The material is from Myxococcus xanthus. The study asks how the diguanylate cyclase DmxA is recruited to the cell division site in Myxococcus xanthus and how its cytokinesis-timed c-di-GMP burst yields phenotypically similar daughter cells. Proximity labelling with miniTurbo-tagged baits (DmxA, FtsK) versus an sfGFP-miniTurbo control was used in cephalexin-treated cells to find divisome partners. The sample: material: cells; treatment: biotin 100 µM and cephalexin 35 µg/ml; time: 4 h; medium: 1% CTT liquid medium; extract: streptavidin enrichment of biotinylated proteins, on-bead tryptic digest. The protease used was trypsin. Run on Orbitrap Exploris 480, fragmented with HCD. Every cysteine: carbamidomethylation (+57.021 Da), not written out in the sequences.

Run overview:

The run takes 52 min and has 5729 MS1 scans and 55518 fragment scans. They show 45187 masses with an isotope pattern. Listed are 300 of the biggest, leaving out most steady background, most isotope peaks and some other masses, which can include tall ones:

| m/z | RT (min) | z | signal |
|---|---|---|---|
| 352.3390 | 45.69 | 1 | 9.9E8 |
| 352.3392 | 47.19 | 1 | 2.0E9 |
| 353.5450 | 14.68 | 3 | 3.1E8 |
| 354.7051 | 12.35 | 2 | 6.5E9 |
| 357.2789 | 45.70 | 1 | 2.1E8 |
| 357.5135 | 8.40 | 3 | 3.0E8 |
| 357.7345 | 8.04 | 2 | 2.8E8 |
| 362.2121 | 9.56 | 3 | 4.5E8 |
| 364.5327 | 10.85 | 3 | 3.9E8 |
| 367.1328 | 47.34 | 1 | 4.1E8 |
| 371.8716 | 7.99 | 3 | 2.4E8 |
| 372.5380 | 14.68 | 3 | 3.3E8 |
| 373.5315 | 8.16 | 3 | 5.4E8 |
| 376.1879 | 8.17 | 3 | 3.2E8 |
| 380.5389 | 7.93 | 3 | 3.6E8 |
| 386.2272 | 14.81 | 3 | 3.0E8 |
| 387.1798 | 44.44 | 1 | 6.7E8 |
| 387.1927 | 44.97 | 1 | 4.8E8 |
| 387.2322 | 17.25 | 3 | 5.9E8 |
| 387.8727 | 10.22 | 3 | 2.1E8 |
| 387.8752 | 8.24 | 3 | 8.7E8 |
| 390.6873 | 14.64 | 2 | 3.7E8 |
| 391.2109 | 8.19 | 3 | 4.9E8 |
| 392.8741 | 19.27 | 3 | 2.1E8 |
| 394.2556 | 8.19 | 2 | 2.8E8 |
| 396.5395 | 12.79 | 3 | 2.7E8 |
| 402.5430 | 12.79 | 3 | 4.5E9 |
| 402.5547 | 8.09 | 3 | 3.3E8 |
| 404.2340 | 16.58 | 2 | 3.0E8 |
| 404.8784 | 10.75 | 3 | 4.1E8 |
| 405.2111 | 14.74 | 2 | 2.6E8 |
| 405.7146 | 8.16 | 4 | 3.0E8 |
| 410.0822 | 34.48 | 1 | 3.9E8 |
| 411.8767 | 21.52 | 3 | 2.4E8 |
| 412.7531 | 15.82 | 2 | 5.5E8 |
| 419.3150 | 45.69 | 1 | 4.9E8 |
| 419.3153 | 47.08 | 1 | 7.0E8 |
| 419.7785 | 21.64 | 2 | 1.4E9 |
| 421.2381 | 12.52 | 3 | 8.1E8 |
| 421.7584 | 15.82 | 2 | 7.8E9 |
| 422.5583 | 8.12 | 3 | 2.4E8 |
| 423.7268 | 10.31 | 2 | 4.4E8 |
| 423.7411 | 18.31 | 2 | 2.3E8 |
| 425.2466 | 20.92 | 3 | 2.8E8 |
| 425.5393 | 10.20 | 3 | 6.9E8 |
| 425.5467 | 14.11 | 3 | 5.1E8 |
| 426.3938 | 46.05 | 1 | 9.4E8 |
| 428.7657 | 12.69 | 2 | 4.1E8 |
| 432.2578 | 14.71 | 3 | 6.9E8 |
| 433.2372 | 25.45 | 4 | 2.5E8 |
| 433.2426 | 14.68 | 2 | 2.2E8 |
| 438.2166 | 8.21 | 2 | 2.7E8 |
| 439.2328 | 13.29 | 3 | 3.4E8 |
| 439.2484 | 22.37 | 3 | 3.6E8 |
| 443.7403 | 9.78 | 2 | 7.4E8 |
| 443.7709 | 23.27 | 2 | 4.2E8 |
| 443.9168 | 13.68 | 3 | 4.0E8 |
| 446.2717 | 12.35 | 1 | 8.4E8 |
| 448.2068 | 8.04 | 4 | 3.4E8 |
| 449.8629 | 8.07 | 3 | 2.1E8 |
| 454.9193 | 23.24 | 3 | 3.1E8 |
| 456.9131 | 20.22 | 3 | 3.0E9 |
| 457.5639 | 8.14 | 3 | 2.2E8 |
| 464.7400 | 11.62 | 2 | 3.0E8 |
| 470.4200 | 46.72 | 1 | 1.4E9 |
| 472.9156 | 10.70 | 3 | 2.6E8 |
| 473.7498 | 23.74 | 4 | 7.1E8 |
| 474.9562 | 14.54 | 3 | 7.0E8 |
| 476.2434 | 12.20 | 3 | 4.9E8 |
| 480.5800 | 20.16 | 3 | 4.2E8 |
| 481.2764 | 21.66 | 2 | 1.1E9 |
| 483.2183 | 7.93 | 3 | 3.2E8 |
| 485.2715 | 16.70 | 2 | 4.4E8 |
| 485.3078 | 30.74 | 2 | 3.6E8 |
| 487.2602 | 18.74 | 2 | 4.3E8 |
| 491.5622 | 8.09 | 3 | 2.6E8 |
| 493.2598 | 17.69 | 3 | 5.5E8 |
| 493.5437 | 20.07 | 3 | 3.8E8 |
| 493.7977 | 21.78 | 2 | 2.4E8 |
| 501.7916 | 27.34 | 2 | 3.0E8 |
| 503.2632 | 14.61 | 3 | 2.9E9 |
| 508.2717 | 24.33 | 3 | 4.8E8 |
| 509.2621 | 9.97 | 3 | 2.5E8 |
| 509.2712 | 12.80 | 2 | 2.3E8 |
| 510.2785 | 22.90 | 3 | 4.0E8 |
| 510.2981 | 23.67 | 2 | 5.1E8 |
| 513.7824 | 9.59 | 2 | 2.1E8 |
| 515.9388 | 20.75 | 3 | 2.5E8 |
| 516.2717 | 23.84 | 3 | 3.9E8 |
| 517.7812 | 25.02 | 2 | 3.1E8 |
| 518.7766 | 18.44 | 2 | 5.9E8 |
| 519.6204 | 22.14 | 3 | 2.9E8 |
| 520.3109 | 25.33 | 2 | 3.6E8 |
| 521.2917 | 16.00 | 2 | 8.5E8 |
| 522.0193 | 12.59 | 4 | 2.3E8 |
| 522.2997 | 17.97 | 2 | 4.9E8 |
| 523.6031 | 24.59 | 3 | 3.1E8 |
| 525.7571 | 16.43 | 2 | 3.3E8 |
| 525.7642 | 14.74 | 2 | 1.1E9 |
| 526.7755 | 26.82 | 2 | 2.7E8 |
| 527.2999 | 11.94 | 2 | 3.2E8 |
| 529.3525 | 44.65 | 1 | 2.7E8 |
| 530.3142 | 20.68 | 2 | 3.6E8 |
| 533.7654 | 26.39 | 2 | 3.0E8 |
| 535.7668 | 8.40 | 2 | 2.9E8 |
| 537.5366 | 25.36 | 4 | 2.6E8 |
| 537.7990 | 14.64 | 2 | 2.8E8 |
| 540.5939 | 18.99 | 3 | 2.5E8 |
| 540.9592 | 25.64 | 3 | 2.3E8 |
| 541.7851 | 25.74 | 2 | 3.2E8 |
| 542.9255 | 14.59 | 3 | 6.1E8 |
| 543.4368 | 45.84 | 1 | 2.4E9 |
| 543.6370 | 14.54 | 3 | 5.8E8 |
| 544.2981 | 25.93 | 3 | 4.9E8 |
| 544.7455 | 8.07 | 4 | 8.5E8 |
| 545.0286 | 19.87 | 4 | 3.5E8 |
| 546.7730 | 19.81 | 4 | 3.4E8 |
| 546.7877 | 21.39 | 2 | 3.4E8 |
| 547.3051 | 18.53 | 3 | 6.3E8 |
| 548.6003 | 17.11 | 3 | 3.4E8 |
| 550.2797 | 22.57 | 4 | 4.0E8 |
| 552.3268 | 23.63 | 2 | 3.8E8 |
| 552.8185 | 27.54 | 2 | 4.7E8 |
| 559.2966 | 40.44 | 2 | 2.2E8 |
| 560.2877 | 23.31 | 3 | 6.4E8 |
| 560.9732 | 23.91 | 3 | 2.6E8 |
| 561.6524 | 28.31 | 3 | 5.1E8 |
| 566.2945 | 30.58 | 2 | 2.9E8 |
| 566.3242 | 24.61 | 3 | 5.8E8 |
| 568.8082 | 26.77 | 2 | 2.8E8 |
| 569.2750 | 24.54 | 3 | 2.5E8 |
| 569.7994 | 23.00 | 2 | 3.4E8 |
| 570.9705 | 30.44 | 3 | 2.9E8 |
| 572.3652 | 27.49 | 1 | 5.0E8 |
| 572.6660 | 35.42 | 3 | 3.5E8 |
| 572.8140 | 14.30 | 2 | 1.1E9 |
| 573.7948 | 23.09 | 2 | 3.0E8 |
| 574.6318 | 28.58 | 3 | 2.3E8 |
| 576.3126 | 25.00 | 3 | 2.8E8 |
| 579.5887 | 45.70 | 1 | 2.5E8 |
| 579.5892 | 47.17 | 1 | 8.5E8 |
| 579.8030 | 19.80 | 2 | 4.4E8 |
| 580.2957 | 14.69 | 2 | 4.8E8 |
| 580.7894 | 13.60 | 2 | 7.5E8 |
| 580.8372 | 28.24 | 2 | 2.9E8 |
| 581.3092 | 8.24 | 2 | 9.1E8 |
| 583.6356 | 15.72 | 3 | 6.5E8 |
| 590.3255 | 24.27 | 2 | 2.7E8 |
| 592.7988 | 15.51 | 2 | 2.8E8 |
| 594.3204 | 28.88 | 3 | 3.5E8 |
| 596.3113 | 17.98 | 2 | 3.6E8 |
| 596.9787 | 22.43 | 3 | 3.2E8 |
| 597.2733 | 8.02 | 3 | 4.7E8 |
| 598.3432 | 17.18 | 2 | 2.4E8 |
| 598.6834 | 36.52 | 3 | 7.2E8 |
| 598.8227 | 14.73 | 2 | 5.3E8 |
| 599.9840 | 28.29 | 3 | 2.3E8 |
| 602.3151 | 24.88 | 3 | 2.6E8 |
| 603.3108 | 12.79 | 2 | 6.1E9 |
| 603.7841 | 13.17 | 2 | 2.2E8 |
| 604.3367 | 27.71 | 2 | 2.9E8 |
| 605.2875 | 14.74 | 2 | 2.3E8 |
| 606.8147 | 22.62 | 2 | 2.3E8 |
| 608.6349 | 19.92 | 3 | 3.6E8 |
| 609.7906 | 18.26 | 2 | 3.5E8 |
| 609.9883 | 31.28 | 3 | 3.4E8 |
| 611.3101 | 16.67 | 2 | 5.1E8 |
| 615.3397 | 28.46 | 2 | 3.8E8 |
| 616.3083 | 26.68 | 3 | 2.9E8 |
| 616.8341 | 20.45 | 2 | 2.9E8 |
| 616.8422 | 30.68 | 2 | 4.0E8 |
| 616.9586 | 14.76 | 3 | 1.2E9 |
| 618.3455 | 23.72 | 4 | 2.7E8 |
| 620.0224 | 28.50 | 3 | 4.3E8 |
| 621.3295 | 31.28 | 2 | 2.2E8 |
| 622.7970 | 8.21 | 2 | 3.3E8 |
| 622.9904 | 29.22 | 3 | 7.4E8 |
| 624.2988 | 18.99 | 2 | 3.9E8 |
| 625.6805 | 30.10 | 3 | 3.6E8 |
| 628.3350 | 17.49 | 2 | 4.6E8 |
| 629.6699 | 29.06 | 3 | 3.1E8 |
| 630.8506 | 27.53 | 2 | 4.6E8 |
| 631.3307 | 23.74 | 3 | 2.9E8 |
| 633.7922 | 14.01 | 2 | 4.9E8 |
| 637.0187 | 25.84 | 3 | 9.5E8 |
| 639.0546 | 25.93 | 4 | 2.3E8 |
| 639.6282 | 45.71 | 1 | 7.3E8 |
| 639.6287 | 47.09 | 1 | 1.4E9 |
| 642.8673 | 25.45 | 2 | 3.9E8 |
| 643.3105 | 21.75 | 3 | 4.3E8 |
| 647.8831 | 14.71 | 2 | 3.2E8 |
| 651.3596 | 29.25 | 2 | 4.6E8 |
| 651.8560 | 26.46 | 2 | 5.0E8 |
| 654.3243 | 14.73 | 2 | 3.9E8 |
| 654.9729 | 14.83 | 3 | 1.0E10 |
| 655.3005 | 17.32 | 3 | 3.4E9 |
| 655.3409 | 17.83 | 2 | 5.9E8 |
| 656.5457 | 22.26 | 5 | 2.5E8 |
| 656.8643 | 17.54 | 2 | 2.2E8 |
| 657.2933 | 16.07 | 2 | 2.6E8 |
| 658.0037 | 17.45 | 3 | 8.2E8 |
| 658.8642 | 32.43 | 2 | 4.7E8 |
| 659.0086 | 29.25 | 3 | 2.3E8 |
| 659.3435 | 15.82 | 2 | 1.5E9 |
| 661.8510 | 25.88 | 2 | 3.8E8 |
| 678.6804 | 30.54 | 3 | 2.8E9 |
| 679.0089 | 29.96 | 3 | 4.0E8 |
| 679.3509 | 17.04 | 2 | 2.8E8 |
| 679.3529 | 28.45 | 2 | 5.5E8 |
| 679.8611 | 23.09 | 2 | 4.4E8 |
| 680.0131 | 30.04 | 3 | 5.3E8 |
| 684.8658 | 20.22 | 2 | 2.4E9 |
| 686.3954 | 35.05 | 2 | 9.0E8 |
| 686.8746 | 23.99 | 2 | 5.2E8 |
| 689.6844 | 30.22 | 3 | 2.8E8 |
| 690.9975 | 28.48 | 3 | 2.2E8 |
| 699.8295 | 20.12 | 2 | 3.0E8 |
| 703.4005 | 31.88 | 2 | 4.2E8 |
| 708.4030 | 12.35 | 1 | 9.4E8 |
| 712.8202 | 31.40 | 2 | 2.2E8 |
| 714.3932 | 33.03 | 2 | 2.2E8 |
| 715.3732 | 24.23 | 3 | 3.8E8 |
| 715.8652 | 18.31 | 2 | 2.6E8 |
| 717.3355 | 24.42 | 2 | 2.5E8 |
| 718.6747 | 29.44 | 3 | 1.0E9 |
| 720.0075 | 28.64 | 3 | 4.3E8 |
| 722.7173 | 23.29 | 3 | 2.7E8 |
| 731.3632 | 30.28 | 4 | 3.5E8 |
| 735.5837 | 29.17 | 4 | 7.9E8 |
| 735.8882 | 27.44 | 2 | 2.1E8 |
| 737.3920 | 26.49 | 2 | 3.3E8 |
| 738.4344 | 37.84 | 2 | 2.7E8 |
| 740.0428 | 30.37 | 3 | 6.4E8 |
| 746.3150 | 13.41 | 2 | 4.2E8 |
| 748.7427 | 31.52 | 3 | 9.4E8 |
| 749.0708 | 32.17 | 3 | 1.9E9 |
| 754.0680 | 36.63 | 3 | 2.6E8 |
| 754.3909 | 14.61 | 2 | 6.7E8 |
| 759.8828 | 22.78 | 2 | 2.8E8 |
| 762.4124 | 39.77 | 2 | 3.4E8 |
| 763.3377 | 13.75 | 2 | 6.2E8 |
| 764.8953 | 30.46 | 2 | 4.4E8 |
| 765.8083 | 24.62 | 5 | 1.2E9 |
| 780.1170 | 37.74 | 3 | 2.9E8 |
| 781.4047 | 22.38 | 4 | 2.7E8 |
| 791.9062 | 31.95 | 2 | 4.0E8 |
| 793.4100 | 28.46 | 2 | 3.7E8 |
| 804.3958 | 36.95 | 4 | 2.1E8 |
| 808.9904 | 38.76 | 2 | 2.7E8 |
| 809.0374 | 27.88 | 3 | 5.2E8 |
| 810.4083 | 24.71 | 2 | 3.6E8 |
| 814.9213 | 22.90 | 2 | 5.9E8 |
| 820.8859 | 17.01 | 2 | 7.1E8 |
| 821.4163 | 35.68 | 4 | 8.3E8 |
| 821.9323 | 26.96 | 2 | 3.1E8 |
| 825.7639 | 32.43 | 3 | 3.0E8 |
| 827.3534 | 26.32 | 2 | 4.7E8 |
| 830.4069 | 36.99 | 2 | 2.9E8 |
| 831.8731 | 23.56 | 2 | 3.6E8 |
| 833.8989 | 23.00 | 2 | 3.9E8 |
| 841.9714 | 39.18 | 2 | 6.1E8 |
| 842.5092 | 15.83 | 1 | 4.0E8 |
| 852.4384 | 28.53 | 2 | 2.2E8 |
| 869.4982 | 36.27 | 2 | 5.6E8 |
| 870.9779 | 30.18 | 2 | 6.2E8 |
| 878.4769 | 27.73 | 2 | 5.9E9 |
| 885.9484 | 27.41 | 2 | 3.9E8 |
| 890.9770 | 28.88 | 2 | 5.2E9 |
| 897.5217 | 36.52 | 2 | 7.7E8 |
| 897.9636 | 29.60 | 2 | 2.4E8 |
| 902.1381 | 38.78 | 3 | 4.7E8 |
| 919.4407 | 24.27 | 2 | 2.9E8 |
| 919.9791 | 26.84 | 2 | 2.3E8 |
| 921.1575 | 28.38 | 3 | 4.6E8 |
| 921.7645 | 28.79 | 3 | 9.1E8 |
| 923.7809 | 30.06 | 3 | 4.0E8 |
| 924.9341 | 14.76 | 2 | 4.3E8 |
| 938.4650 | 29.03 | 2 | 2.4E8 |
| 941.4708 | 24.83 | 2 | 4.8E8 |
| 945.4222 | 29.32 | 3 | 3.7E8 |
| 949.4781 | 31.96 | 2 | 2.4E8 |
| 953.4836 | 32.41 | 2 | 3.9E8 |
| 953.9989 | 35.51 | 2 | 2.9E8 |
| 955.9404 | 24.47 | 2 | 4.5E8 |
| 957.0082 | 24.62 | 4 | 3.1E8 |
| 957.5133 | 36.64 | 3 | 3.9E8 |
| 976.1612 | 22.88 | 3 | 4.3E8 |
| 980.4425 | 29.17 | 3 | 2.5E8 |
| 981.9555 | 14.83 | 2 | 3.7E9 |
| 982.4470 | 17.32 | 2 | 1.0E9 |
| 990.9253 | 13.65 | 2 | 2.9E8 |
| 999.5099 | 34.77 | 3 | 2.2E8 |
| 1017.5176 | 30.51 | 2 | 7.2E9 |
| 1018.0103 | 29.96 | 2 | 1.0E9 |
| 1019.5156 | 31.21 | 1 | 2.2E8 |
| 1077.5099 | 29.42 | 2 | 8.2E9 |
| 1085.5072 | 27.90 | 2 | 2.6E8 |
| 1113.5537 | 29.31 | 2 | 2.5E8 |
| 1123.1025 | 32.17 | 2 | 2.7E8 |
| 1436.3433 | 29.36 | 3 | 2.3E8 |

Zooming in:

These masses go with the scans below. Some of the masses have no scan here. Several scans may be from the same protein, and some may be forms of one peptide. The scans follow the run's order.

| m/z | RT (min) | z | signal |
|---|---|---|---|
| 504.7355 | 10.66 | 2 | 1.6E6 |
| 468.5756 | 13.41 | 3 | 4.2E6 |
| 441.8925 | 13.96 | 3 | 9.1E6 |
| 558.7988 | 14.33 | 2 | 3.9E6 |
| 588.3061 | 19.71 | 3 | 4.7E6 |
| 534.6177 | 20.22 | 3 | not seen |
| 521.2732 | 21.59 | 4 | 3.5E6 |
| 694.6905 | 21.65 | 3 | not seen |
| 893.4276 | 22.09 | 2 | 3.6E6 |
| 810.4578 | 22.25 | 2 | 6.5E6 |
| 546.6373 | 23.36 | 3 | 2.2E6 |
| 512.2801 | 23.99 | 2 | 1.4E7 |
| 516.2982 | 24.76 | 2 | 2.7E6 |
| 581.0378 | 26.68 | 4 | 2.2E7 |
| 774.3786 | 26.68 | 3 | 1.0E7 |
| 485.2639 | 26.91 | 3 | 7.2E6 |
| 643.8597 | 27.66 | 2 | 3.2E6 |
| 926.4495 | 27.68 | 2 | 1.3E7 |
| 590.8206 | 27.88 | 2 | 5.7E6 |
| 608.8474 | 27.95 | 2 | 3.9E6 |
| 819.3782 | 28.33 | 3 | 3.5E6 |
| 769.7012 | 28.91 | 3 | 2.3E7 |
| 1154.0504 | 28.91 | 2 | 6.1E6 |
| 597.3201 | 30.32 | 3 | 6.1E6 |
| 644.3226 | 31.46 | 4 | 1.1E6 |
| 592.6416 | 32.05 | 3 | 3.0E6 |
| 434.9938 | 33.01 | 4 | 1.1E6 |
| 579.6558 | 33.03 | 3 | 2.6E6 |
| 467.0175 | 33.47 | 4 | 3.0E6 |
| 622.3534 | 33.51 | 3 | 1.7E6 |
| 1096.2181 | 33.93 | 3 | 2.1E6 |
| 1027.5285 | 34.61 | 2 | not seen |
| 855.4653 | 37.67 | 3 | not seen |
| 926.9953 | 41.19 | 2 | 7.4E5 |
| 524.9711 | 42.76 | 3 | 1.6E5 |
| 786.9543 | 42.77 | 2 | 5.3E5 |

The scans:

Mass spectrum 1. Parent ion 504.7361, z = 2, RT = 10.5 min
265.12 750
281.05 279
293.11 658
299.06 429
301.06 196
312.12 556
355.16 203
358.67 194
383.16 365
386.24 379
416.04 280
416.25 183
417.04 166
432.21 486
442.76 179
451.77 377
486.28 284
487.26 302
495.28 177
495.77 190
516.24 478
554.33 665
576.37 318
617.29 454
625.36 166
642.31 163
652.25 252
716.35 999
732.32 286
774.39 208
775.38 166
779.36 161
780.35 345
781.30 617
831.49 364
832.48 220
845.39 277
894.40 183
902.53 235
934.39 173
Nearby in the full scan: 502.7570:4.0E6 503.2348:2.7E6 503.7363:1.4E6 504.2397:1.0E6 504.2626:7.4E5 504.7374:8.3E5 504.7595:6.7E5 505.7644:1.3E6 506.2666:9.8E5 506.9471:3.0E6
Best hit: YEVTPEDR [almost certain, 99%]
Source protein: Non-ribosomal peptide synthase MxcG (MXAN_3643, Q1D693)
Annotation: {"516.24": "y4", "617.29": "y5", "716.35": "y6", "358.67": "y6(2+)", "845.39": "y7", "293.11": "b2", "265.12": "a2"}

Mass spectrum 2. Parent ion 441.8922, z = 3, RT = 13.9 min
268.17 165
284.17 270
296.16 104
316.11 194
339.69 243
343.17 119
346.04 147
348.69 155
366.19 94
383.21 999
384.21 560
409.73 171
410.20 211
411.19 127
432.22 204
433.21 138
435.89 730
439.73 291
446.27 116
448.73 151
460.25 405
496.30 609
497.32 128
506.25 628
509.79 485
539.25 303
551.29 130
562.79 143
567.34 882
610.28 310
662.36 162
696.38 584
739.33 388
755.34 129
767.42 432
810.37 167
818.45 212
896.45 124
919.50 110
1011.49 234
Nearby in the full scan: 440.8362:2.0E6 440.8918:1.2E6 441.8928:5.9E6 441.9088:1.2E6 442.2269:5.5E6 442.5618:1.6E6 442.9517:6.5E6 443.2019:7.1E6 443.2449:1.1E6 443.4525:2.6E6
Best hit: QAIDEAEALHAR [almost certain, 99%]
Source protein: Non-ribosomal peptide synthase MxcG (MXAN_3643, Q1D693)
Annotation: {"383.21": "y3", "496.30": "y4", "567.34": "y5", "284.17": "y5(2+)", "696.38": "y6", "348.69": "y6(2+)", "767.42": "y7", "384.21": "y7(2+)", "896.45": "y8", "448.73": "y8(2+)", "1011.49": "y9", "506.25": "y9(2+)", "562.79": "y10(2+)", "366.19": "y3-NH3", "339.69": "y6-H2O(2+)", "439.73": "y8-H2O(2+)", "296.16": "b3-NH3", "410.20": "b4-H2O", "411.19": "b4-NH3", "539.25": "b5-H2O", "610.28": "b6-H2O", "810.37": "b8-H2O", "435.89": "precursor-H2O(3+)", "316.11": "int DEA"}

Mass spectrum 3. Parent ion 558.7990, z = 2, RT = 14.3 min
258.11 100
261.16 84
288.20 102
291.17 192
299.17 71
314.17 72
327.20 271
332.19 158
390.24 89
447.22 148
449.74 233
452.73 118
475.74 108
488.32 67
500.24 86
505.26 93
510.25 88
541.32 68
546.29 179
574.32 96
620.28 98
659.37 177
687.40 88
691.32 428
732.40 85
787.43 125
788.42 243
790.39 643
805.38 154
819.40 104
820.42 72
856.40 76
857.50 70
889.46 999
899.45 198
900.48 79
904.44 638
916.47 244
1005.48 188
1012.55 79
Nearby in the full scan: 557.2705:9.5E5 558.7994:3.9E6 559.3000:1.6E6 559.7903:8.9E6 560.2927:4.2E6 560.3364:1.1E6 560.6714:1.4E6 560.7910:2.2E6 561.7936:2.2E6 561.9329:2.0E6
Best hit: TVQEIVDAGGK [almost certain, 99%]
Source protein: Oxidoreductase, short chain dehydrogenase/reductase family (MXAN_3461, Q1D6R5)
Annotation: {"261.16": "y3", "332.19": "y4", "447.22": "y5", "546.29": "y6", "659.37": "y7", "788.42": "y8", "916.47": "y9", "899.45": "y9-NH3", "449.74": "y9-H2O(2+)"}

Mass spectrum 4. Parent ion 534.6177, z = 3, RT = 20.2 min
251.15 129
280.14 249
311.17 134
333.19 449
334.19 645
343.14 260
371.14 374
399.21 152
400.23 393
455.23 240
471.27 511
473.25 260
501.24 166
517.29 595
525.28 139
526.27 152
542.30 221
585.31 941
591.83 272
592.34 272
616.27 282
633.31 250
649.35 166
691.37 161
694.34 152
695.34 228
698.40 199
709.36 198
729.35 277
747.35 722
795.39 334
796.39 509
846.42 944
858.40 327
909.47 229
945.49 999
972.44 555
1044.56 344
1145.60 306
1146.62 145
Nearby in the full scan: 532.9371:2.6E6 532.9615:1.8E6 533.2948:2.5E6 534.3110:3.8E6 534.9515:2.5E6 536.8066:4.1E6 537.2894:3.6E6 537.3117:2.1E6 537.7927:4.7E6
Best hit: LAGSGATVVVNSFHSR [almost certain, 99%]
Source protein: Oxidoreductase, short chain dehydrogenase/reductase family (MXAN_3461, Q1D6R5)
Annotation: {"399.21": "y3", "633.31": "y5", "747.35": "y6", "846.42": "y7", "945.49": "y8", "473.25": "y8(2+)", "1044.56": "y9", "1145.60": "y10", "709.36": "y14(2+)", "311.17": "b4-H2O"}

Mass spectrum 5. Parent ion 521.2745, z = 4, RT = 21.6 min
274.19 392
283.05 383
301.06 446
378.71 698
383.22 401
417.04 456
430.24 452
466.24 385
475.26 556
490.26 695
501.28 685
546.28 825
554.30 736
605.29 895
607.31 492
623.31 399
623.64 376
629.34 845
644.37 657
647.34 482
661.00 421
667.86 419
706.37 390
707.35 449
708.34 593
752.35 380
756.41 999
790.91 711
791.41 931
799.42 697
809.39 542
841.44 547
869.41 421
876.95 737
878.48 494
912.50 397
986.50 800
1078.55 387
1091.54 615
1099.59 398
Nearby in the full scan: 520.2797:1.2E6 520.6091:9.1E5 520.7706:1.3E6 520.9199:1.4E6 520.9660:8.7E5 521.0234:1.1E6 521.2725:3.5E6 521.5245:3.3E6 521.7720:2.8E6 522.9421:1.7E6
Best hit: LSEATSSIGHITEPLYHAR [highly likely, 90%]
Source protein: O-antigen biosynthesis protein RfbC (rfbC, Q50864)
Annotation: {"383.22": "y3", "546.28": "y4", "756.41": "y6", "378.71": "y6(2+)", "986.50": "y8", "1099.59": "y9", "647.34": "y11(2+)", "790.91": "y14(2+)", "841.44": "y15(2+)", "876.95": "y16(2+)", "1078.55": "b11-H2O", "791.41": "y14(2+) 13C"}

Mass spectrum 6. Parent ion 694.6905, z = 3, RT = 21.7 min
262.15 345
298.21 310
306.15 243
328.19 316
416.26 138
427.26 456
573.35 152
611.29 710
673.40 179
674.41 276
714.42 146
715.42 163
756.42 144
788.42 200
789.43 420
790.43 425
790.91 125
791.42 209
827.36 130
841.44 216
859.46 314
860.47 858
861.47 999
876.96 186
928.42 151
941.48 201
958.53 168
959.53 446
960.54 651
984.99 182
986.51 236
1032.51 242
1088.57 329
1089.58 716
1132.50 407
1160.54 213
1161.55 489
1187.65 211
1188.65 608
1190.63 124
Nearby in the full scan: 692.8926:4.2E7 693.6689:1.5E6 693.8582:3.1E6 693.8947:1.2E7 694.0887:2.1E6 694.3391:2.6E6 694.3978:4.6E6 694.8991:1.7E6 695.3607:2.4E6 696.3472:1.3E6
Same neutral mass as scan 5, in a different charge state and at about the same time. Shared peaks include scan 5's y6, y8, y14(2+), y15(2+) and y16(2+).
Best hit: LSEATSSIGHITEPLYHAR [highly likely, 90%]
Source protein: O-antigen biosynthesis protein RfbC (rfbC, Q50864)
Annotation: {"756.42": "y6", "986.51": "y8", "790.91": "y14(2+)", "841.44": "y15(2+)", "876.96": "y16(2+)", "941.48": "y17(2+)", "984.99": "y18(2+)"}

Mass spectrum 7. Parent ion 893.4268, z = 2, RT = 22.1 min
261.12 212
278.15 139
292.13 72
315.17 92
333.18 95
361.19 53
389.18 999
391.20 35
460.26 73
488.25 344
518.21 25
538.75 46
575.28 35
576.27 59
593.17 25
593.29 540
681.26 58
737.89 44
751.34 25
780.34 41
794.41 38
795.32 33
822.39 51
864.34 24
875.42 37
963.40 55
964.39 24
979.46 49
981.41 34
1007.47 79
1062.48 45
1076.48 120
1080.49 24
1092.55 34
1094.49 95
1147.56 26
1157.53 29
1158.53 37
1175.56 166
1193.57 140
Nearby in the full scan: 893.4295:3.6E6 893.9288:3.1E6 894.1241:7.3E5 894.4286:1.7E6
Best hit: no reliable match

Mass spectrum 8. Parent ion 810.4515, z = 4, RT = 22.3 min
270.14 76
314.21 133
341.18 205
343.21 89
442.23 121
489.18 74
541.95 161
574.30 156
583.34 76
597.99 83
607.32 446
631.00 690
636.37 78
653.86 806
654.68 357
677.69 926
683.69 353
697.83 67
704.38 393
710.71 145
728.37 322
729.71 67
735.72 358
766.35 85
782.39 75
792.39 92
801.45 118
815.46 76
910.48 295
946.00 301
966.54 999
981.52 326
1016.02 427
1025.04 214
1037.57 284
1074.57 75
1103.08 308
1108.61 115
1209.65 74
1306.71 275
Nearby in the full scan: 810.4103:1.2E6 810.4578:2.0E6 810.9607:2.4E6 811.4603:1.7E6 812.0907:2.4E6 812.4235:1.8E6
Best hit: no reliable match

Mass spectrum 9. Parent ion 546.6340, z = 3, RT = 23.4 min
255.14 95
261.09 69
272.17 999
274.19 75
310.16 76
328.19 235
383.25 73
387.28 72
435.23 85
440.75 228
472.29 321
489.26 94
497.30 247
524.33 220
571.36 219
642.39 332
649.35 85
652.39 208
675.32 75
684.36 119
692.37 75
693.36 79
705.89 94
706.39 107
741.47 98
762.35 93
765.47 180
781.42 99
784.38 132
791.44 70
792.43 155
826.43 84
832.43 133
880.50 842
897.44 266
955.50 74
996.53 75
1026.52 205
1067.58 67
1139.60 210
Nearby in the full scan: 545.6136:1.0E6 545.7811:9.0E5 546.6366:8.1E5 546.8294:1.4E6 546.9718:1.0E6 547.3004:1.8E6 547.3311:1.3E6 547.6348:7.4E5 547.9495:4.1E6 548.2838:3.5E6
Best hit: ADGARPDTLVAVSLPR [highly likely, 90%]
Source protein: Non-ribosomal peptide synthase MxcG (MXAN_3643, Q1D693)
Annotation: {"272.17": "y2", "472.29": "y4", "571.36": "y5", "642.39": "y6", "741.47": "y7", "897.44": "b9", "255.14": "y2-NH3"}

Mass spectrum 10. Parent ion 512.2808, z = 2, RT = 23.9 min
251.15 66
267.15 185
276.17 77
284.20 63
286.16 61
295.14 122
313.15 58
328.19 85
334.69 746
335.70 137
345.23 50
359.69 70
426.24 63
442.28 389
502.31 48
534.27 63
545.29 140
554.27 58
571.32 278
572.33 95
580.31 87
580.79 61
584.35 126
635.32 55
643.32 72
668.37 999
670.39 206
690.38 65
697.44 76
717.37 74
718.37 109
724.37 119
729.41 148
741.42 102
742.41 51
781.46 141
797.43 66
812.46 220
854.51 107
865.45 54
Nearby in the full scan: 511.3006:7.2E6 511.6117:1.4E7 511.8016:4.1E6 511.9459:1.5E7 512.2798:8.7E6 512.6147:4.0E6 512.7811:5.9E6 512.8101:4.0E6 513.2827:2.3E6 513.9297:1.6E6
Best hit: FFALPEATK [highly likely, 90%]
Source protein: 2-oxoglutarate-dependent ethylene/succinate-forming enzyme (BHS09_07240, A0AAE6FX91)
Annotation: {"545.29": "y5", "729.41": "y7", "295.14": "b2", "267.15": "a2"}

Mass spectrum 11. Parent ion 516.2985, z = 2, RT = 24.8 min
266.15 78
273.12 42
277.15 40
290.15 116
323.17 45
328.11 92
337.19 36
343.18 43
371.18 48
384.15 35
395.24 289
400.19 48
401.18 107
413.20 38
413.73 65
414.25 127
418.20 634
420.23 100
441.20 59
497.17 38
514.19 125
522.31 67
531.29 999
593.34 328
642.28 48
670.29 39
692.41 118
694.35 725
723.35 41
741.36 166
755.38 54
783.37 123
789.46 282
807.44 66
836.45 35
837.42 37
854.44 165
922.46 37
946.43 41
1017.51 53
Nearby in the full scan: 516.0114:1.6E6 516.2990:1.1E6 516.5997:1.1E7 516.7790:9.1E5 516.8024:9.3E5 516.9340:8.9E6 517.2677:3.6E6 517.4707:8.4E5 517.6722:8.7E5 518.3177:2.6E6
Best hit: EIPVATVFR [almost certain, 99%]
Source protein: Non-ribosomal peptide synthase MxcG (MXAN_3643, Q1D693)
Annotation: {"522.31": "y4", "593.34": "y5", "692.41": "y6", "789.46": "y7", "395.24": "y7(2+)"}

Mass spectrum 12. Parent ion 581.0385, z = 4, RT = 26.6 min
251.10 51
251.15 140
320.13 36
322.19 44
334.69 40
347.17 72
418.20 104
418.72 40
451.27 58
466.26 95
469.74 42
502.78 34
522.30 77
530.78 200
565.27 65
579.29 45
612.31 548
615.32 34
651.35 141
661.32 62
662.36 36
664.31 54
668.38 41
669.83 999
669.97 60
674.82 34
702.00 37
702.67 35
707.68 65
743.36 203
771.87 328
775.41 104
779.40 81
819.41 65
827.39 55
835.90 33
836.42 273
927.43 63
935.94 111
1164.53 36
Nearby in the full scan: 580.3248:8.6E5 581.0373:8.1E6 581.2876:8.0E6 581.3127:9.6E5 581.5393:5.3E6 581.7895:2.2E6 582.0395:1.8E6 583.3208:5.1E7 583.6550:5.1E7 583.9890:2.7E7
Best hit: SLLHAEQGFDYERPIFAGDR [almost certain, 99%]
Source protein: Dehydratase (BHS09_23085, A0A4Y6AQQ4)
Annotation: {"347.17": "y3", "418.20": "y4", "565.27": "y5", "775.41": "y7", "466.26": "y8(2+)", "530.78": "y9(2+)", "612.31": "y10(2+)", "669.83": "y11(2+)", "743.36": "y12(2+)", "771.87": "y13(2+)", "835.90": "y14(2+)", "935.94": "y16(2+)", "707.68": "y18(3+)", "522.30": "b5", "651.35": "b6", "779.40": "b7", "836.42": "b8", "418.72": "b8(2+)", "827.39": "y14-NH3(2+)", "927.43": "y16-NH3(2+)", "819.41": "b8-NH3", "251.15": "int LH", "320.13": "int GFD", "322.19": "int LHA"}

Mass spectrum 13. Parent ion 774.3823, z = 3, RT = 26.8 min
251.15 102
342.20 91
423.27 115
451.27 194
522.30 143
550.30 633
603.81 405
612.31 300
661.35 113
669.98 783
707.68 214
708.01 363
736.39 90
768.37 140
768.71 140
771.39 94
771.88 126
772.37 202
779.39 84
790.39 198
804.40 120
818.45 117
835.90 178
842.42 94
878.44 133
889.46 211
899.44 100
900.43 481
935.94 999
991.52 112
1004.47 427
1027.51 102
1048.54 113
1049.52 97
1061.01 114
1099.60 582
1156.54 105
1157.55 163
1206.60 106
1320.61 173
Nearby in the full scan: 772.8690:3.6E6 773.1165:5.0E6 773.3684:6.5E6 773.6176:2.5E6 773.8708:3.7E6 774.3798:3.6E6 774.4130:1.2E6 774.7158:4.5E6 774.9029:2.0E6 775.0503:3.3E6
Same neutral mass as scan 12, in a different charge state and at about the same time. Recurring here: that scan's b5, b7, y10(2+), y13(2+), y14(2+), y16(2+) and y18(3+).
Best hit: SLLHAEQGFDYERPIFAGDR [highly likely, 90%]
Source protein: Dehydratase (BHS09_23085, A0A4Y6AQQ4)
Annotation: {"612.31": "y10(2+)", "771.88": "y13(2+)", "835.90": "y14(2+)", "900.43": "y15(2+)", "935.94": "y16(2+)", "1004.47": "y17(2+)", "669.98": "y17(3+)", "1061.01": "y18(2+)", "707.68": "y18(3+)", "451.27": "b4", "522.30": "b5", "779.39": "b7", "1206.60": "y10-NH3", "603.81": "y10-NH3(2+)", "1320.61": "y11-H2O", "423.27": "a4", "768.37": "precursor-H2O(3+)", "768.71": "precursor-NH3(3+)", "251.15": "int LH", "708.01": "y18(3+) 13C", "772.37": "y13(2+) 13C"}

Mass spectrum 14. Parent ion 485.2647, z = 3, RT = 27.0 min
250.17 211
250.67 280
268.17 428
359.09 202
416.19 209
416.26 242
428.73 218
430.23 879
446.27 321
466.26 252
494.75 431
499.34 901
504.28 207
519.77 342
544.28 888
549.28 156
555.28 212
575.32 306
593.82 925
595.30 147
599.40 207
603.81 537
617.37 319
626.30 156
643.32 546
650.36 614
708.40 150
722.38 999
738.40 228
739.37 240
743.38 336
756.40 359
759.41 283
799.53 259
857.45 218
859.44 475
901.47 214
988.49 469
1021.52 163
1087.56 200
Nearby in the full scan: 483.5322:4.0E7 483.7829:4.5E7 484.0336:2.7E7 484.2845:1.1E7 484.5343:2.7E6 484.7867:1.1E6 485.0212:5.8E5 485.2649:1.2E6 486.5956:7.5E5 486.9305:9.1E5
Best hit: GPLVVEHFESALR [almost certain, 99%]
Source protein: Non-ribosomal peptide synthase MxcG (MXAN_3643, Q1D693)
Annotation: {"446.27": "y4", "575.32": "y5", "722.38": "y6", "859.44": "y7", "430.23": "y7(2+)", "988.49": "y8", "494.75": "y8(2+)", "1087.56": "y9", "544.28": "y9(2+)", "593.82": "y10(2+)", "650.36": "y11(2+)", "466.26": "y12(3+)", "268.17": "b3"}

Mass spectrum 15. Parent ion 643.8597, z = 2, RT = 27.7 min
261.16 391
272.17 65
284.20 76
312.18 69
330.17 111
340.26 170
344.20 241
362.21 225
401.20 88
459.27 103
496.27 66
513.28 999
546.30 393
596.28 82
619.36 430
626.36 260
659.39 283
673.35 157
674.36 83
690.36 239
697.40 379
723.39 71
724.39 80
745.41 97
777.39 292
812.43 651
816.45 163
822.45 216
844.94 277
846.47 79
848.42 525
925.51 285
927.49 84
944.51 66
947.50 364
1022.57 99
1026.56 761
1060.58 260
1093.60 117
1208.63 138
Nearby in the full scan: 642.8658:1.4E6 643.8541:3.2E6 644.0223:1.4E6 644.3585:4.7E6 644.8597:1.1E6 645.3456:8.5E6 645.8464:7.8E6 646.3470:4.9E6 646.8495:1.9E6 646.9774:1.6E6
Best hit: FITLDALPGSPR [almost certain, 99%]
Source protein: Non-ribosomal peptide synthase MxcG (MXAN_3643, Q1D693)
Annotation: {"272.17": "y2", "513.28": "y5", "626.36": "y6", "697.40": "y7", "812.43": "y8", "925.51": "y9", "1026.56": "y10", "261.16": "b2", "362.21": "b3", "344.20": "b3-H2O", "330.17": "int TLD", "401.20": "int TLDA"}
Probably co-isolated: LKPFVHDASLYLSGQVR [z=3] - y5 546.30, y6 659.39, y7 822.45, y9 1022.57, y10 1093.60, y11 1208.63

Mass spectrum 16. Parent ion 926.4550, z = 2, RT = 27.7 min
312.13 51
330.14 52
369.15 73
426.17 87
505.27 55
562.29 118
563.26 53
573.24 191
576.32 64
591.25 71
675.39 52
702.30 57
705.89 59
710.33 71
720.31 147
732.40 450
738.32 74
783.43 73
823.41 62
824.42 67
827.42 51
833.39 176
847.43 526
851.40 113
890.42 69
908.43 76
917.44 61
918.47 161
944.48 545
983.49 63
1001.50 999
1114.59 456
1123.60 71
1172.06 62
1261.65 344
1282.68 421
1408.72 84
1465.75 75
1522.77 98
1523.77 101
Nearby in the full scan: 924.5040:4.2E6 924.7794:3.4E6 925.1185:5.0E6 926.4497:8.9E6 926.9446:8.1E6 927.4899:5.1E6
Best hit: unidentified
Part of the spectrum fits: GSGGAGGFFLGPNGLGTSAAR [z=2] - b5 330.14, y5 505.27, y6 562.29, b8 591.25, y8 732.40, b9 738.32, b10 851.40, b11 908.43

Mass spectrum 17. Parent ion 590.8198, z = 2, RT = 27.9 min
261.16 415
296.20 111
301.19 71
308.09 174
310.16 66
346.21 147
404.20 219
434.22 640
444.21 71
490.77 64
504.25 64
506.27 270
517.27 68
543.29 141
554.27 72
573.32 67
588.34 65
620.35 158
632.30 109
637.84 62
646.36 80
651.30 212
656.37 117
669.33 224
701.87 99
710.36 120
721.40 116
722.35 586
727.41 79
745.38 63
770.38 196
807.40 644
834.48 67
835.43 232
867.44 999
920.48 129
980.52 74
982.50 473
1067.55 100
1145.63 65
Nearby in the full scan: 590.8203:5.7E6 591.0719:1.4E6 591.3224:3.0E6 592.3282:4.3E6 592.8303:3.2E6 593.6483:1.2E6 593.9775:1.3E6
Best hit: VVFIAFEEAR [highly likely, 95%]
Source protein: UDP-N-acetylglucosamine--N-acetylmuramyl-(pentapeptide) pyrophosphoryl-undecaprenol N-acetylglucosamine transferase (murG, Q1D0T0)
Annotation: {"504.25": "y4", "651.30": "y5", "722.35": "y6", "835.43": "y7", "982.50": "y8", "346.21": "b3"}
Probably co-isolated: LSLPTYPFSR [z=2] - y4 506.27, y5 669.33, y6 770.38, y7 867.44, y8 980.52, y9 1067.55

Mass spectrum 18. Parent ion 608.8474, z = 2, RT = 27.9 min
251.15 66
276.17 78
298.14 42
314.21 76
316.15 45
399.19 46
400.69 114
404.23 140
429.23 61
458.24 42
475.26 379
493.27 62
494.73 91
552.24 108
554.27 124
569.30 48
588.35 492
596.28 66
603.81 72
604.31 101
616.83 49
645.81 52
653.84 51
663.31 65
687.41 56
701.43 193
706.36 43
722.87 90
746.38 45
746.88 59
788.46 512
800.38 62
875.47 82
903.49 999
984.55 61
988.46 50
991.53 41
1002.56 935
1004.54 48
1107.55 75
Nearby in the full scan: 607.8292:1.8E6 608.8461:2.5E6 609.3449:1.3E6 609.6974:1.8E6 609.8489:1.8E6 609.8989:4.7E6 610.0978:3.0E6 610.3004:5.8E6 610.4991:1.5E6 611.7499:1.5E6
Best hit: TLVDSLLAQTR [almost certain, 99%]
Source protein: O-antigen biosynthesis protein RfbC (rfbC, Q50864)
Annotation: {"276.17": "y2", "404.23": "y3", "475.26": "y4", "588.35": "y5", "701.43": "y6", "788.46": "y7", "903.49": "y8", "1002.56": "y9", "314.21": "b3", "429.23": "b4", "458.24": "y4-NH3", "984.55": "y9-H2O", "493.27": "y9-NH3(2+)", "298.14": "int DSL-H2O", "316.15": "int DSL"}

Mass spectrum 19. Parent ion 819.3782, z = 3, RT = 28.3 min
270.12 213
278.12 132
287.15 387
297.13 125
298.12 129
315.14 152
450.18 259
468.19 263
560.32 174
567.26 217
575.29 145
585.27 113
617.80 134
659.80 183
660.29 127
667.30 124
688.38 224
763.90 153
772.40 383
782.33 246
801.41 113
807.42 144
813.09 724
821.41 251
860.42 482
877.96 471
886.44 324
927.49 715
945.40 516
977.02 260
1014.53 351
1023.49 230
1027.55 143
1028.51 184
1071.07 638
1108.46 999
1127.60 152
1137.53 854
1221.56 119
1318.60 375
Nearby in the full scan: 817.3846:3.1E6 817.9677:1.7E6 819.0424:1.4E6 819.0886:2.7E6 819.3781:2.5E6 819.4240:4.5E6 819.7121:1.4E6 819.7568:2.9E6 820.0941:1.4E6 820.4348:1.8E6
Best hit: RFAEAIGDYNPIYYDEEYAR picked at isotope +1 [almost certain, 99%]
Source protein: Dehydratase (BHS09_23085, A0A4Y6AQQ4)
Annotation: {"667.30": "y5", "782.33": "y6", "945.40": "y7", "1108.46": "y8", "1318.60": "y10", "659.80": "y10(2+)", "575.29": "b5", "688.38": "b6", "860.42": "b8", "1023.49": "b9", "1137.53": "b10", "617.80": "b11(2+)", "287.15": "b2-NH3", "278.12": "int YN"}

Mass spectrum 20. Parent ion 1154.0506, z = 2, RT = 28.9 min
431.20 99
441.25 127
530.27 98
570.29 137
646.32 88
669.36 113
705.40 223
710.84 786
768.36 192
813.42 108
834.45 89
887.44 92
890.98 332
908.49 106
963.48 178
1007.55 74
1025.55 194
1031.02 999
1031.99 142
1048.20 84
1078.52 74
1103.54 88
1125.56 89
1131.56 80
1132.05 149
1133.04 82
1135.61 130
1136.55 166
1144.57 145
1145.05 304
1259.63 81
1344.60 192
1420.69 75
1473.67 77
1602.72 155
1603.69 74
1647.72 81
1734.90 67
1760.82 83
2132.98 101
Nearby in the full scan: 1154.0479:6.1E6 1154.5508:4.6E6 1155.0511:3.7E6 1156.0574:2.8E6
Best hit: MDIAVIEDEGRDEEGNLVFR [almost certain, 99%]
Source protein: Dehydratase (BHS09_23085, A0A4Y6AQQ4)
Annotation: {"705.40": "y6", "834.45": "y7", "963.48": "y8", "1078.52": "y9", "646.32": "y11(2+)", "1420.69": "y12", "710.84": "y12(2+)", "768.36": "y13(2+)", "1031.02": "y18(2+)", "431.20": "b4", "530.27": "b5", "1344.60": "b12", "1473.67": "b13", "1602.72": "b14", "2132.98": "b19", "1647.72": "y14-NH3", "1760.82": "y15-NH3", "1145.05": "precursor-H2O(2+)"}

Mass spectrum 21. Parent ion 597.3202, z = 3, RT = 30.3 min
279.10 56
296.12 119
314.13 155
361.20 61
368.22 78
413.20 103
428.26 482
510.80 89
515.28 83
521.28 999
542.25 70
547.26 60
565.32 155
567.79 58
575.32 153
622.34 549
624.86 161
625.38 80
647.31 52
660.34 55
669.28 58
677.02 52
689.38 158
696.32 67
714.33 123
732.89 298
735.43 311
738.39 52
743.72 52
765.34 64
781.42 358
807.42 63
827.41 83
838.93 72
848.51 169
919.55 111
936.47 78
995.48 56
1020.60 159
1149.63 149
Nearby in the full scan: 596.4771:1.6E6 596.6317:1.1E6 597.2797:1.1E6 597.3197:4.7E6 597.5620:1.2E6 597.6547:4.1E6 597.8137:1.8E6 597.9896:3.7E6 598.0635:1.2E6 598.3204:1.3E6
Best hit: IDPSEVETALLGHPGVR [almost certain, 99%]
Source protein: Non-ribosomal peptide synthase MxcG (MXAN_3643, Q1D693)
Annotation: {"428.26": "y4", "565.32": "y5", "622.34": "y6", "735.43": "y7", "368.22": "y7(2+)", "848.51": "y8", "919.55": "y9", "1020.60": "y10", "510.80": "y10(2+)", "1149.63": "y11", "575.32": "y11(2+)", "624.86": "y12(2+)", "689.38": "y13(2+)", "732.89": "y14(2+)", "781.42": "y15(2+)", "521.28": "y15(3+)", "838.93": "y16(2+)", "413.20": "b4", "542.25": "b5", "296.12": "int PSE-H2O", "314.13": "int PSE"}

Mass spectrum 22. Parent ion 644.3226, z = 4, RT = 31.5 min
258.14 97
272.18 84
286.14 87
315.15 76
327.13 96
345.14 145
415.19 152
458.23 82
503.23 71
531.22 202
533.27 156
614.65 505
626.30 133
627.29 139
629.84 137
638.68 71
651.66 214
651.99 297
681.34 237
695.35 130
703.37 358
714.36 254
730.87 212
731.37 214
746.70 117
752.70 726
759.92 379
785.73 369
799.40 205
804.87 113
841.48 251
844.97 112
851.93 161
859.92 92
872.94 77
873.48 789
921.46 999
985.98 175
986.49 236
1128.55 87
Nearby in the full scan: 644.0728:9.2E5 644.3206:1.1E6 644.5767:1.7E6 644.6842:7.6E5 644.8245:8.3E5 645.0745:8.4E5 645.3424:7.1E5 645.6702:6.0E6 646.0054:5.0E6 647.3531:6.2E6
Best hit: AFVN(deam)GLEPFHVEMLRPQGNFNR picked at isotope +1 [highly likely, 85%]
Source protein: O-antigen biosynthesis protein RfbC (rfbC, Q50864)
Annotation: {"681.34": "y11(2+)", "730.87": "y12(2+)", "799.40": "y13(2+)", "533.27": "y13(3+)", "872.94": "y14(2+)", "921.46": "y15(2+)", "614.65": "y15(3+)", "985.98": "y16(2+)", "695.35": "y17(3+)", "714.36": "y18(3+)", "1128.55": "y19(2+)", "752.70": "y19(3+)", "785.73": "y20(3+)", "286.14": "int N(deam)GL", "731.37": "y12(2+) 13C"}

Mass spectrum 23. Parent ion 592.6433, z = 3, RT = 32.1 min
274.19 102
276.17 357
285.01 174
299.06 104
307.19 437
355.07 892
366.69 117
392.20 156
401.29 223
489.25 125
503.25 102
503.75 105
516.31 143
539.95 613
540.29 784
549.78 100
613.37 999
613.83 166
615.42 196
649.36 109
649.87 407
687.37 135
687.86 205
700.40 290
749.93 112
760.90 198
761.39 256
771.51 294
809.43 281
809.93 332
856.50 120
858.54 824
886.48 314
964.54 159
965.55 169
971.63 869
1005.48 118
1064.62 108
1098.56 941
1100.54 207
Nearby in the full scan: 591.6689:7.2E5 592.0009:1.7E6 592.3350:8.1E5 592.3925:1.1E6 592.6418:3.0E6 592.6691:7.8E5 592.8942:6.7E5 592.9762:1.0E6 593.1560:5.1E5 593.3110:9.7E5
Best hit: SAPFFKPDWSPDLLR [almost certain, 99%]
Source protein: O-antigen biosynthesis protein RfbC (rfbC, Q50864)
Annotation: {"401.29": "y3", "516.31": "y4", "613.37": "y5", "307.19": "y5(2+)", "700.40": "y6", "886.48": "y7", "1098.56": "y9", "549.78": "y9(2+)", "613.83": "y10(2+)", "687.37": "y11(2+)", "760.90": "y12(2+)", "809.43": "y13(2+)", "539.95": "y13(3+)", "392.20": "int PFF", "540.29": "y13(3+) 13C", "687.86": "y11(2+) 13C", "809.93": "y13(2+) 13C"}

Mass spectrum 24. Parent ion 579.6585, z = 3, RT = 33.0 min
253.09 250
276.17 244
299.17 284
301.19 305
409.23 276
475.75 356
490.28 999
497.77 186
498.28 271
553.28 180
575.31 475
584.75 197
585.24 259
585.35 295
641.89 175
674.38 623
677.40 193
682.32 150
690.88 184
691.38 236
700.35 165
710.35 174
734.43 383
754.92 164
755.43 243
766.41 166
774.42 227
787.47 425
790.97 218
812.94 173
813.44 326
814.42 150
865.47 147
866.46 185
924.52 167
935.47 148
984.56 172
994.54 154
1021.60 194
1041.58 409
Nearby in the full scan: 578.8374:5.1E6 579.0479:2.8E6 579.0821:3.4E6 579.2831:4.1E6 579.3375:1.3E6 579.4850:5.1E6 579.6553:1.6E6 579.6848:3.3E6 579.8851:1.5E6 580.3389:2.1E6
Best hit: LDKDDLLHLVGLETR [almost certain, 99%]
Source protein: YtxH domain-containing protein (BHS09_13115, A0AAE6KS17)
Annotation: {"276.17": "y2", "575.31": "y5", "674.38": "y6", "787.47": "y7", "924.52": "y8", "690.88": "y12(2+)", "754.92": "y13(2+)", "700.35": "b6", "813.44": "b7", "475.75": "b8(2+)", "691.38": "y12(2+) 13C", "755.43": "y13(2+) 13C"}
Probably co-isolated: SALNALKGPLGNLPAFR [z=3] - y4 490.28, y7 774.42, y9 984.56, y10 1041.58

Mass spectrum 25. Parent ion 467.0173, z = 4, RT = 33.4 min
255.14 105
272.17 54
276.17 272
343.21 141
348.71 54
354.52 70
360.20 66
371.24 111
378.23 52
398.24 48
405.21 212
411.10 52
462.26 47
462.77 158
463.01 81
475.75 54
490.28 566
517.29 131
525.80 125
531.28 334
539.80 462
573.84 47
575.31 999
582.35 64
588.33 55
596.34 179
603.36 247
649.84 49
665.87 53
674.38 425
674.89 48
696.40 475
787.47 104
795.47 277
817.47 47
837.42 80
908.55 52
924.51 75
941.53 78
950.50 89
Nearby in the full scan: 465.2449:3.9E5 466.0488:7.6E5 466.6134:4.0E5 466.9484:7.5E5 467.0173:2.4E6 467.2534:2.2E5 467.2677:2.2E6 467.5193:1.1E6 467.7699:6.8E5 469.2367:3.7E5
Against scan 24, the neutral mass is about 128.09 Da heavier. The peaks in common include that scan's y2, y5, y6 and y7. Moved by the same mass, divided by the ion's charge: that scan's b7 to 941.53 (b8 here), b8(2+) to 539.80 (b9(2+) here).
Best hit: KLDKDDLLHLVGLETR [highly likely, 90%]
Source protein: YtxH domain-containing protein (BHS09_13115, A0AAE6KS17)
Annotation: {"276.17": "y2", "405.21": "y3", "575.31": "y5", "674.38": "y6", "787.47": "y7", "462.77": "y8(2+)", "941.53": "b8", "539.80": "b9(2+)", "360.20": "b9(3+)", "596.34": "b10(2+)", "462.26": "b8-H2O(2+)", "531.28": "b9-NH3(2+)", "665.87": "b12-NH3(2+)"}

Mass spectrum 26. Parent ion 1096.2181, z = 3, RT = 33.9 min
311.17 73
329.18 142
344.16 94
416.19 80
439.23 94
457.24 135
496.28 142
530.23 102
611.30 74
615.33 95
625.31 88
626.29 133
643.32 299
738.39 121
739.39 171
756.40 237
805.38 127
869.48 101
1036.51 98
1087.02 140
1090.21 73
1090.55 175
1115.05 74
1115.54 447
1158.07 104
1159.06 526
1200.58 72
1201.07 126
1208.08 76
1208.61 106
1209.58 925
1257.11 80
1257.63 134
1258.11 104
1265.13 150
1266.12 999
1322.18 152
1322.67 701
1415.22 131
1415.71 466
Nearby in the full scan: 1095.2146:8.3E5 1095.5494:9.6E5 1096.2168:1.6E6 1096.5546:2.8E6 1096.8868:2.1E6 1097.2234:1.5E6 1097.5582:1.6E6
Best hit: LAGSGATVVVN(deam)SFHSRDEGERTVQEIVDAGGK [about even, 45%]; or LAGSGATVVVNSFHSRDEGERTVQEIVDAGGK picked at isotope +1 [less likely, 15%]
Source protein: Oxidoreductase, short chain dehydrogenase/reductase family (MXAN_3461, Q1D6R5), if the peptide is right
Annotation (top candidate): {"1115.54": "y20(2+)", "1159.06": "y21(2+)", "1266.12": "y23(2+)", "1415.71": "y26(2+)", "329.18": "b4", "457.24": "b6", "1208.08": "y22-NH3(2+)", "1257.11": "y23-H2O(2+)", "311.17": "b4-H2O", "439.23": "b6-H2O", "1090.21": "precursor-H2O(3+)", "1090.55": "precursor-NH3(3+)"}

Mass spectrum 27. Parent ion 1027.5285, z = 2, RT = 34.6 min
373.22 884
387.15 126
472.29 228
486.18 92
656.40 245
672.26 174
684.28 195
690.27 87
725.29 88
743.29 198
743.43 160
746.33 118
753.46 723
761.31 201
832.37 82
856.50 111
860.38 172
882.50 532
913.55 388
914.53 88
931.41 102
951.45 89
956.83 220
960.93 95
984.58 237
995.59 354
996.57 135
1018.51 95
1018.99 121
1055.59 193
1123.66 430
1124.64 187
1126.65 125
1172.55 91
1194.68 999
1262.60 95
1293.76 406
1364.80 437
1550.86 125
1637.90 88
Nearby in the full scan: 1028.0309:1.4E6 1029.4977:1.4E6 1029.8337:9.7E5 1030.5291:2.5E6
Best hit: DDVSSWAVAQLEPLAVPTR [almost certain, 99%]
Source protein: O-antigen biosynthesis protein RfbC (rfbC, Q50864)
Annotation: {"373.22": "y3", "472.29": "y4", "656.40": "y6", "753.46": "y7", "882.50": "y8", "995.59": "y9", "1123.66": "y10", "1194.68": "y11", "1293.76": "y12", "1364.80": "y13", "1550.86": "y14", "1637.90": "y15", "690.27": "b6", "761.31": "b7", "860.38": "b8", "931.41": "b9", "1172.55": "b11", "486.18": "b5-H2O", "672.26": "b6-H2O", "743.29": "b7-H2O"}

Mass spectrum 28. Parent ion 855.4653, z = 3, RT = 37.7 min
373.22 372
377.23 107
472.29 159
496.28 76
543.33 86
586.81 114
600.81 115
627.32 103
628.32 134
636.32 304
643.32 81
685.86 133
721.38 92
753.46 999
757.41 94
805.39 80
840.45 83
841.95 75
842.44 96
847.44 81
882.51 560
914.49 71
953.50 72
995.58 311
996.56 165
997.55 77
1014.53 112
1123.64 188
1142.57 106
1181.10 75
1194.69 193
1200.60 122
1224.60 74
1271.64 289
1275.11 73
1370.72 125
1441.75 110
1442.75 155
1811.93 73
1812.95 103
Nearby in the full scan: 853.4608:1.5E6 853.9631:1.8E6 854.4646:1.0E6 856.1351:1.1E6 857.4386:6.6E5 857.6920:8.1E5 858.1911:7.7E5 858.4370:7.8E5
Against scan 27, this peptide measures about 510.33 Da heavier. Recurring here: scan 27's y3, y4, y7, y8, y9, y10 and y11. Shifted by that mass: scan 27's b6 to 1200.60 (b11 here), b7 to 1271.64 (b12 here), b8 to 1370.72 (b13 here), b9 to 1441.75 (b14 here).
Best hit: ALGLRDDVSSWAVAQLEPLAVPTR [almost certain, 99%]
Source protein: O-antigen biosynthesis protein RfbC (rfbC, Q50864)
Annotation: {"373.22": "y3", "472.29": "y4", "543.33": "y5", "753.46": "y7", "377.23": "y7(2+)", "882.51": "y8", "995.58": "y9", "1123.64": "y10", "1194.69": "y11", "840.45": "b8", "1014.53": "b10", "1200.60": "b11", "600.81": "b11(2+)", "1271.64": "b12", "636.32": "b12(2+)", "1370.72": "b13", "685.86": "b13(2+)", "1441.75": "b14", "721.38": "b14(2+)", "841.95": "b16(2+)", "1811.93": "b17", "627.32": "b12-H2O(2+)", "842.44": "b16(2+) 13C", "1442.75": "b14 13C", "1812.95": "b17 13C"}

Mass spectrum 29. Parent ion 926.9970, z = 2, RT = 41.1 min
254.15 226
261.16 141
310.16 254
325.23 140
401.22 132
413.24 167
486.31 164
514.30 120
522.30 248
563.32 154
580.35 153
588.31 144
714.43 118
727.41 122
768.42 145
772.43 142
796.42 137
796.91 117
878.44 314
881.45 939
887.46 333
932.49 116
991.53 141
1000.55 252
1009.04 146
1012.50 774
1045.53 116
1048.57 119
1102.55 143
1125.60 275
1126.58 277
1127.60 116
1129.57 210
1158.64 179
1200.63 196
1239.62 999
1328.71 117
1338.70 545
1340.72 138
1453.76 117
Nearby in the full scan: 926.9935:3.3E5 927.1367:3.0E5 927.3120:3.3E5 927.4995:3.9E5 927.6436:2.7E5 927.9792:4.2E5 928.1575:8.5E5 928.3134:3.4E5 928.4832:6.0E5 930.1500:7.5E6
Best hit: LFGPVVNIMPFDYALR picked at isotope +1 [highly likely, 90%]
Source protein: Non-ribosomal peptide synthase MxcG (MXAN_3643, Q1D693)
Annotation: {"522.30": "y4", "881.45": "y7", "1012.50": "y8", "1125.60": "y9", "1239.62": "y10", "1338.70": "y11", "796.42": "y14(2+)", "261.16": "b2", "514.30": "b5", "727.41": "b7", "486.31": "a5", "254.15": "int GPV", "401.22": "int FGPV"}

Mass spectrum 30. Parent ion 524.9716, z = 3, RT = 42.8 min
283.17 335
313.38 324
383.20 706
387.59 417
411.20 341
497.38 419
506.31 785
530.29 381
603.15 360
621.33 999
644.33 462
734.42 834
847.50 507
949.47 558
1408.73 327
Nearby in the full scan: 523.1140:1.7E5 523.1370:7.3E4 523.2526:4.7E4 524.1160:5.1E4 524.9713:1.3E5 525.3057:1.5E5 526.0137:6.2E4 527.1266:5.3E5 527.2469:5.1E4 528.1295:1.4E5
Best hit: VTSELPVLLDFIAR [highly likely, 90%]
Source protein: Glutathione synthetase (gshB, A0A7Y4IKJ2)
Annotation: {"506.31": "y4", "621.33": "y5", "734.42": "y6", "847.50": "y7", "530.29": "b5"}

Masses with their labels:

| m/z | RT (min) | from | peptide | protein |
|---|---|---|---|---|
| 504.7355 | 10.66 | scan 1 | YEVTPEDR | Non-ribosomal peptide synthase MxcG (Q1D693) |
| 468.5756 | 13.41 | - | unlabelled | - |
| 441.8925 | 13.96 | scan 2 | QAIDEAEALHAR | Non-ribosomal peptide synthase MxcG (Q1D693) |
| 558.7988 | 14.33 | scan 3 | TVQEIVDAGGK | Oxidoreductase, short chain dehydrogenase/reductase family (Q1D6R5) |
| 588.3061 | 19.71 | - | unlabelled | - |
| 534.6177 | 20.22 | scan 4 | LAGSGATVVVNSFHSR | Oxidoreductase, short chain dehydrogenase/reductase family (Q1D6R5) |
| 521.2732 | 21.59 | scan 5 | LSEATSSIGHITEPLYHAR | rfbC |
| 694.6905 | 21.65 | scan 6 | LSEATSSIGHITEPLYHAR | rfbC |
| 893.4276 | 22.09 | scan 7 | unlabelled | - |
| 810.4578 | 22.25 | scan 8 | unlabelled | - |
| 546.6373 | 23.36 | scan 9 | ADGARPDTLVAVSLPR | Non-ribosomal peptide synthase MxcG (Q1D693) |
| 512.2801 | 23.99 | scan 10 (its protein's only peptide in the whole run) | FFALPEATK | 2-oxoglutarate-dependent ethylene/succinate-forming enzyme (A0AAE6FX91) (rests on one peptide) |
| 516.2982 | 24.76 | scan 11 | EIPVATVFR | Non-ribosomal peptide synthase MxcG (Q1D693) |
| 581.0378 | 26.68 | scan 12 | SLLHAEQGFDYERPIFAGDR | Dehydratase (A0A4Y6AQQ4) |
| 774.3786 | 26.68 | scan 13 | SLLHAEQGFDYERPIFAGDR | Dehydratase (A0A4Y6AQQ4) |
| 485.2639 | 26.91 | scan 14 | GPLVVEHFESALR | Non-ribosomal peptide synthase MxcG (Q1D693) |
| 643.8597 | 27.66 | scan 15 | FITLDALPGSPR | Non-ribosomal peptide synthase MxcG (Q1D693) |
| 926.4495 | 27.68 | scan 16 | unlabelled | - |
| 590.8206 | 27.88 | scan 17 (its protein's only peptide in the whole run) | VVFIAFEEAR | murG (rests on one peptide) |
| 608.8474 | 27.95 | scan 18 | TLVDSLLAQTR | rfbC |
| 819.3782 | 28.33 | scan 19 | RFAEAIGDYNPIYYDEEYAR picked at isotope +1 | Dehydratase (A0A4Y6AQQ4) |
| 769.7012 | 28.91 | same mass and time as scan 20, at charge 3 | MDIAVIEDEGRDEEGNLVFR | Dehydratase (A0A4Y6AQQ4) |
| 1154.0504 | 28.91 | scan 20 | MDIAVIEDEGRDEEGNLVFR | Dehydratase (A0A4Y6AQQ4) |
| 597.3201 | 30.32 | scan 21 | IDPSEVETALLGHPGVR | Non-ribosomal peptide synthase MxcG (Q1D693) |
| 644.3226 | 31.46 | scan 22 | AFVN(deam)GLEPFHVEMLRPQGNFNR picked at isotope +1 | rfbC |
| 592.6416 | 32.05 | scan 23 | SAPFFKPDWSPDLLR | rfbC |
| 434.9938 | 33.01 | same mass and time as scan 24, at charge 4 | LDKDDLLHLVGLETR | YtxH domain-containing protein (A0AAE6KS17) |
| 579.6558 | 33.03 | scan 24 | LDKDDLLHLVGLETR | YtxH domain-containing protein (A0AAE6KS17) |
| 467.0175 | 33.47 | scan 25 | KLDKDDLLHLVGLETR | YtxH domain-containing protein (A0AAE6KS17) |
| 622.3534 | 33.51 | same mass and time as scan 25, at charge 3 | KLDKDDLLHLVGLETR | YtxH domain-containing protein (A0AAE6KS17) |
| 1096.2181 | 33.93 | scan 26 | LAGSGATVVVN(deam)SFHSRDEGERTVQEIVDAGGK (only a guess) | Oxidoreductase, short chain dehydrogenase/reductase family (Q1D6R5), if the peptide is right |
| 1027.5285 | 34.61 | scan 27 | DDVSSWAVAQLEPLAVPTR | rfbC |
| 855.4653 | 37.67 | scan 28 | ALGLRDDVSSWAVAQLEPLAVPTR | rfbC |
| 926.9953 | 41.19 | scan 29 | LFGPVVNIMPFDYALR picked at isotope +1 | Non-ribosomal peptide synthase MxcG (Q1D693) |
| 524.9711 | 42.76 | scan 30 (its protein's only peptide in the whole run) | VTSELPVLLDFIAR | gshB (rests on one peptide) |
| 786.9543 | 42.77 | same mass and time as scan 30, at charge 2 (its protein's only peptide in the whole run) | VTSELPVLLDFIAR | gshB (rests on one peptide) |

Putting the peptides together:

- Scans 1, 2, 9, 11, 14, 15, 21 and 29: 8 peptides of Non-ribosomal peptide synthase MxcG (MXAN_3643, Q1D693). These scans cover residues 49-73, 351-366, 502-517, 634-641, 828-839, 872-888 and 1022-1030 of its 1454 residues.
- Scans 3 and 4: 2 peptides of Oxidoreductase, short chain dehydrogenase/reductase family (MXAN_3461, Q1D6R5). These scans cover residues 241-256 and 262-272 of its 501 residues. Scan 26 may belong here too.
- Scans 5, 6, 18, 22, 23, 27 and 28: 6 peptides of O-antigen biosynthesis protein RfbC (rfbC, Q50864). These scans cover residues 106-127, 141-164, 449-463, 501-519 and 591-601 of its 1275 residues.
- Scans 12, 13, 19 and 20: 3 peptides of Dehydratase (BHS09_23085, A0A4Y6AQQ4). These scans cover residues 25-44, 77-96 and 116-135 of its 149 residues.
- Scans 24 and 25: 2 peptides of YtxH domain-containing protein (BHS09_13115, A0AAE6KS17). These scans cover residues 9-24 of its 99 residues.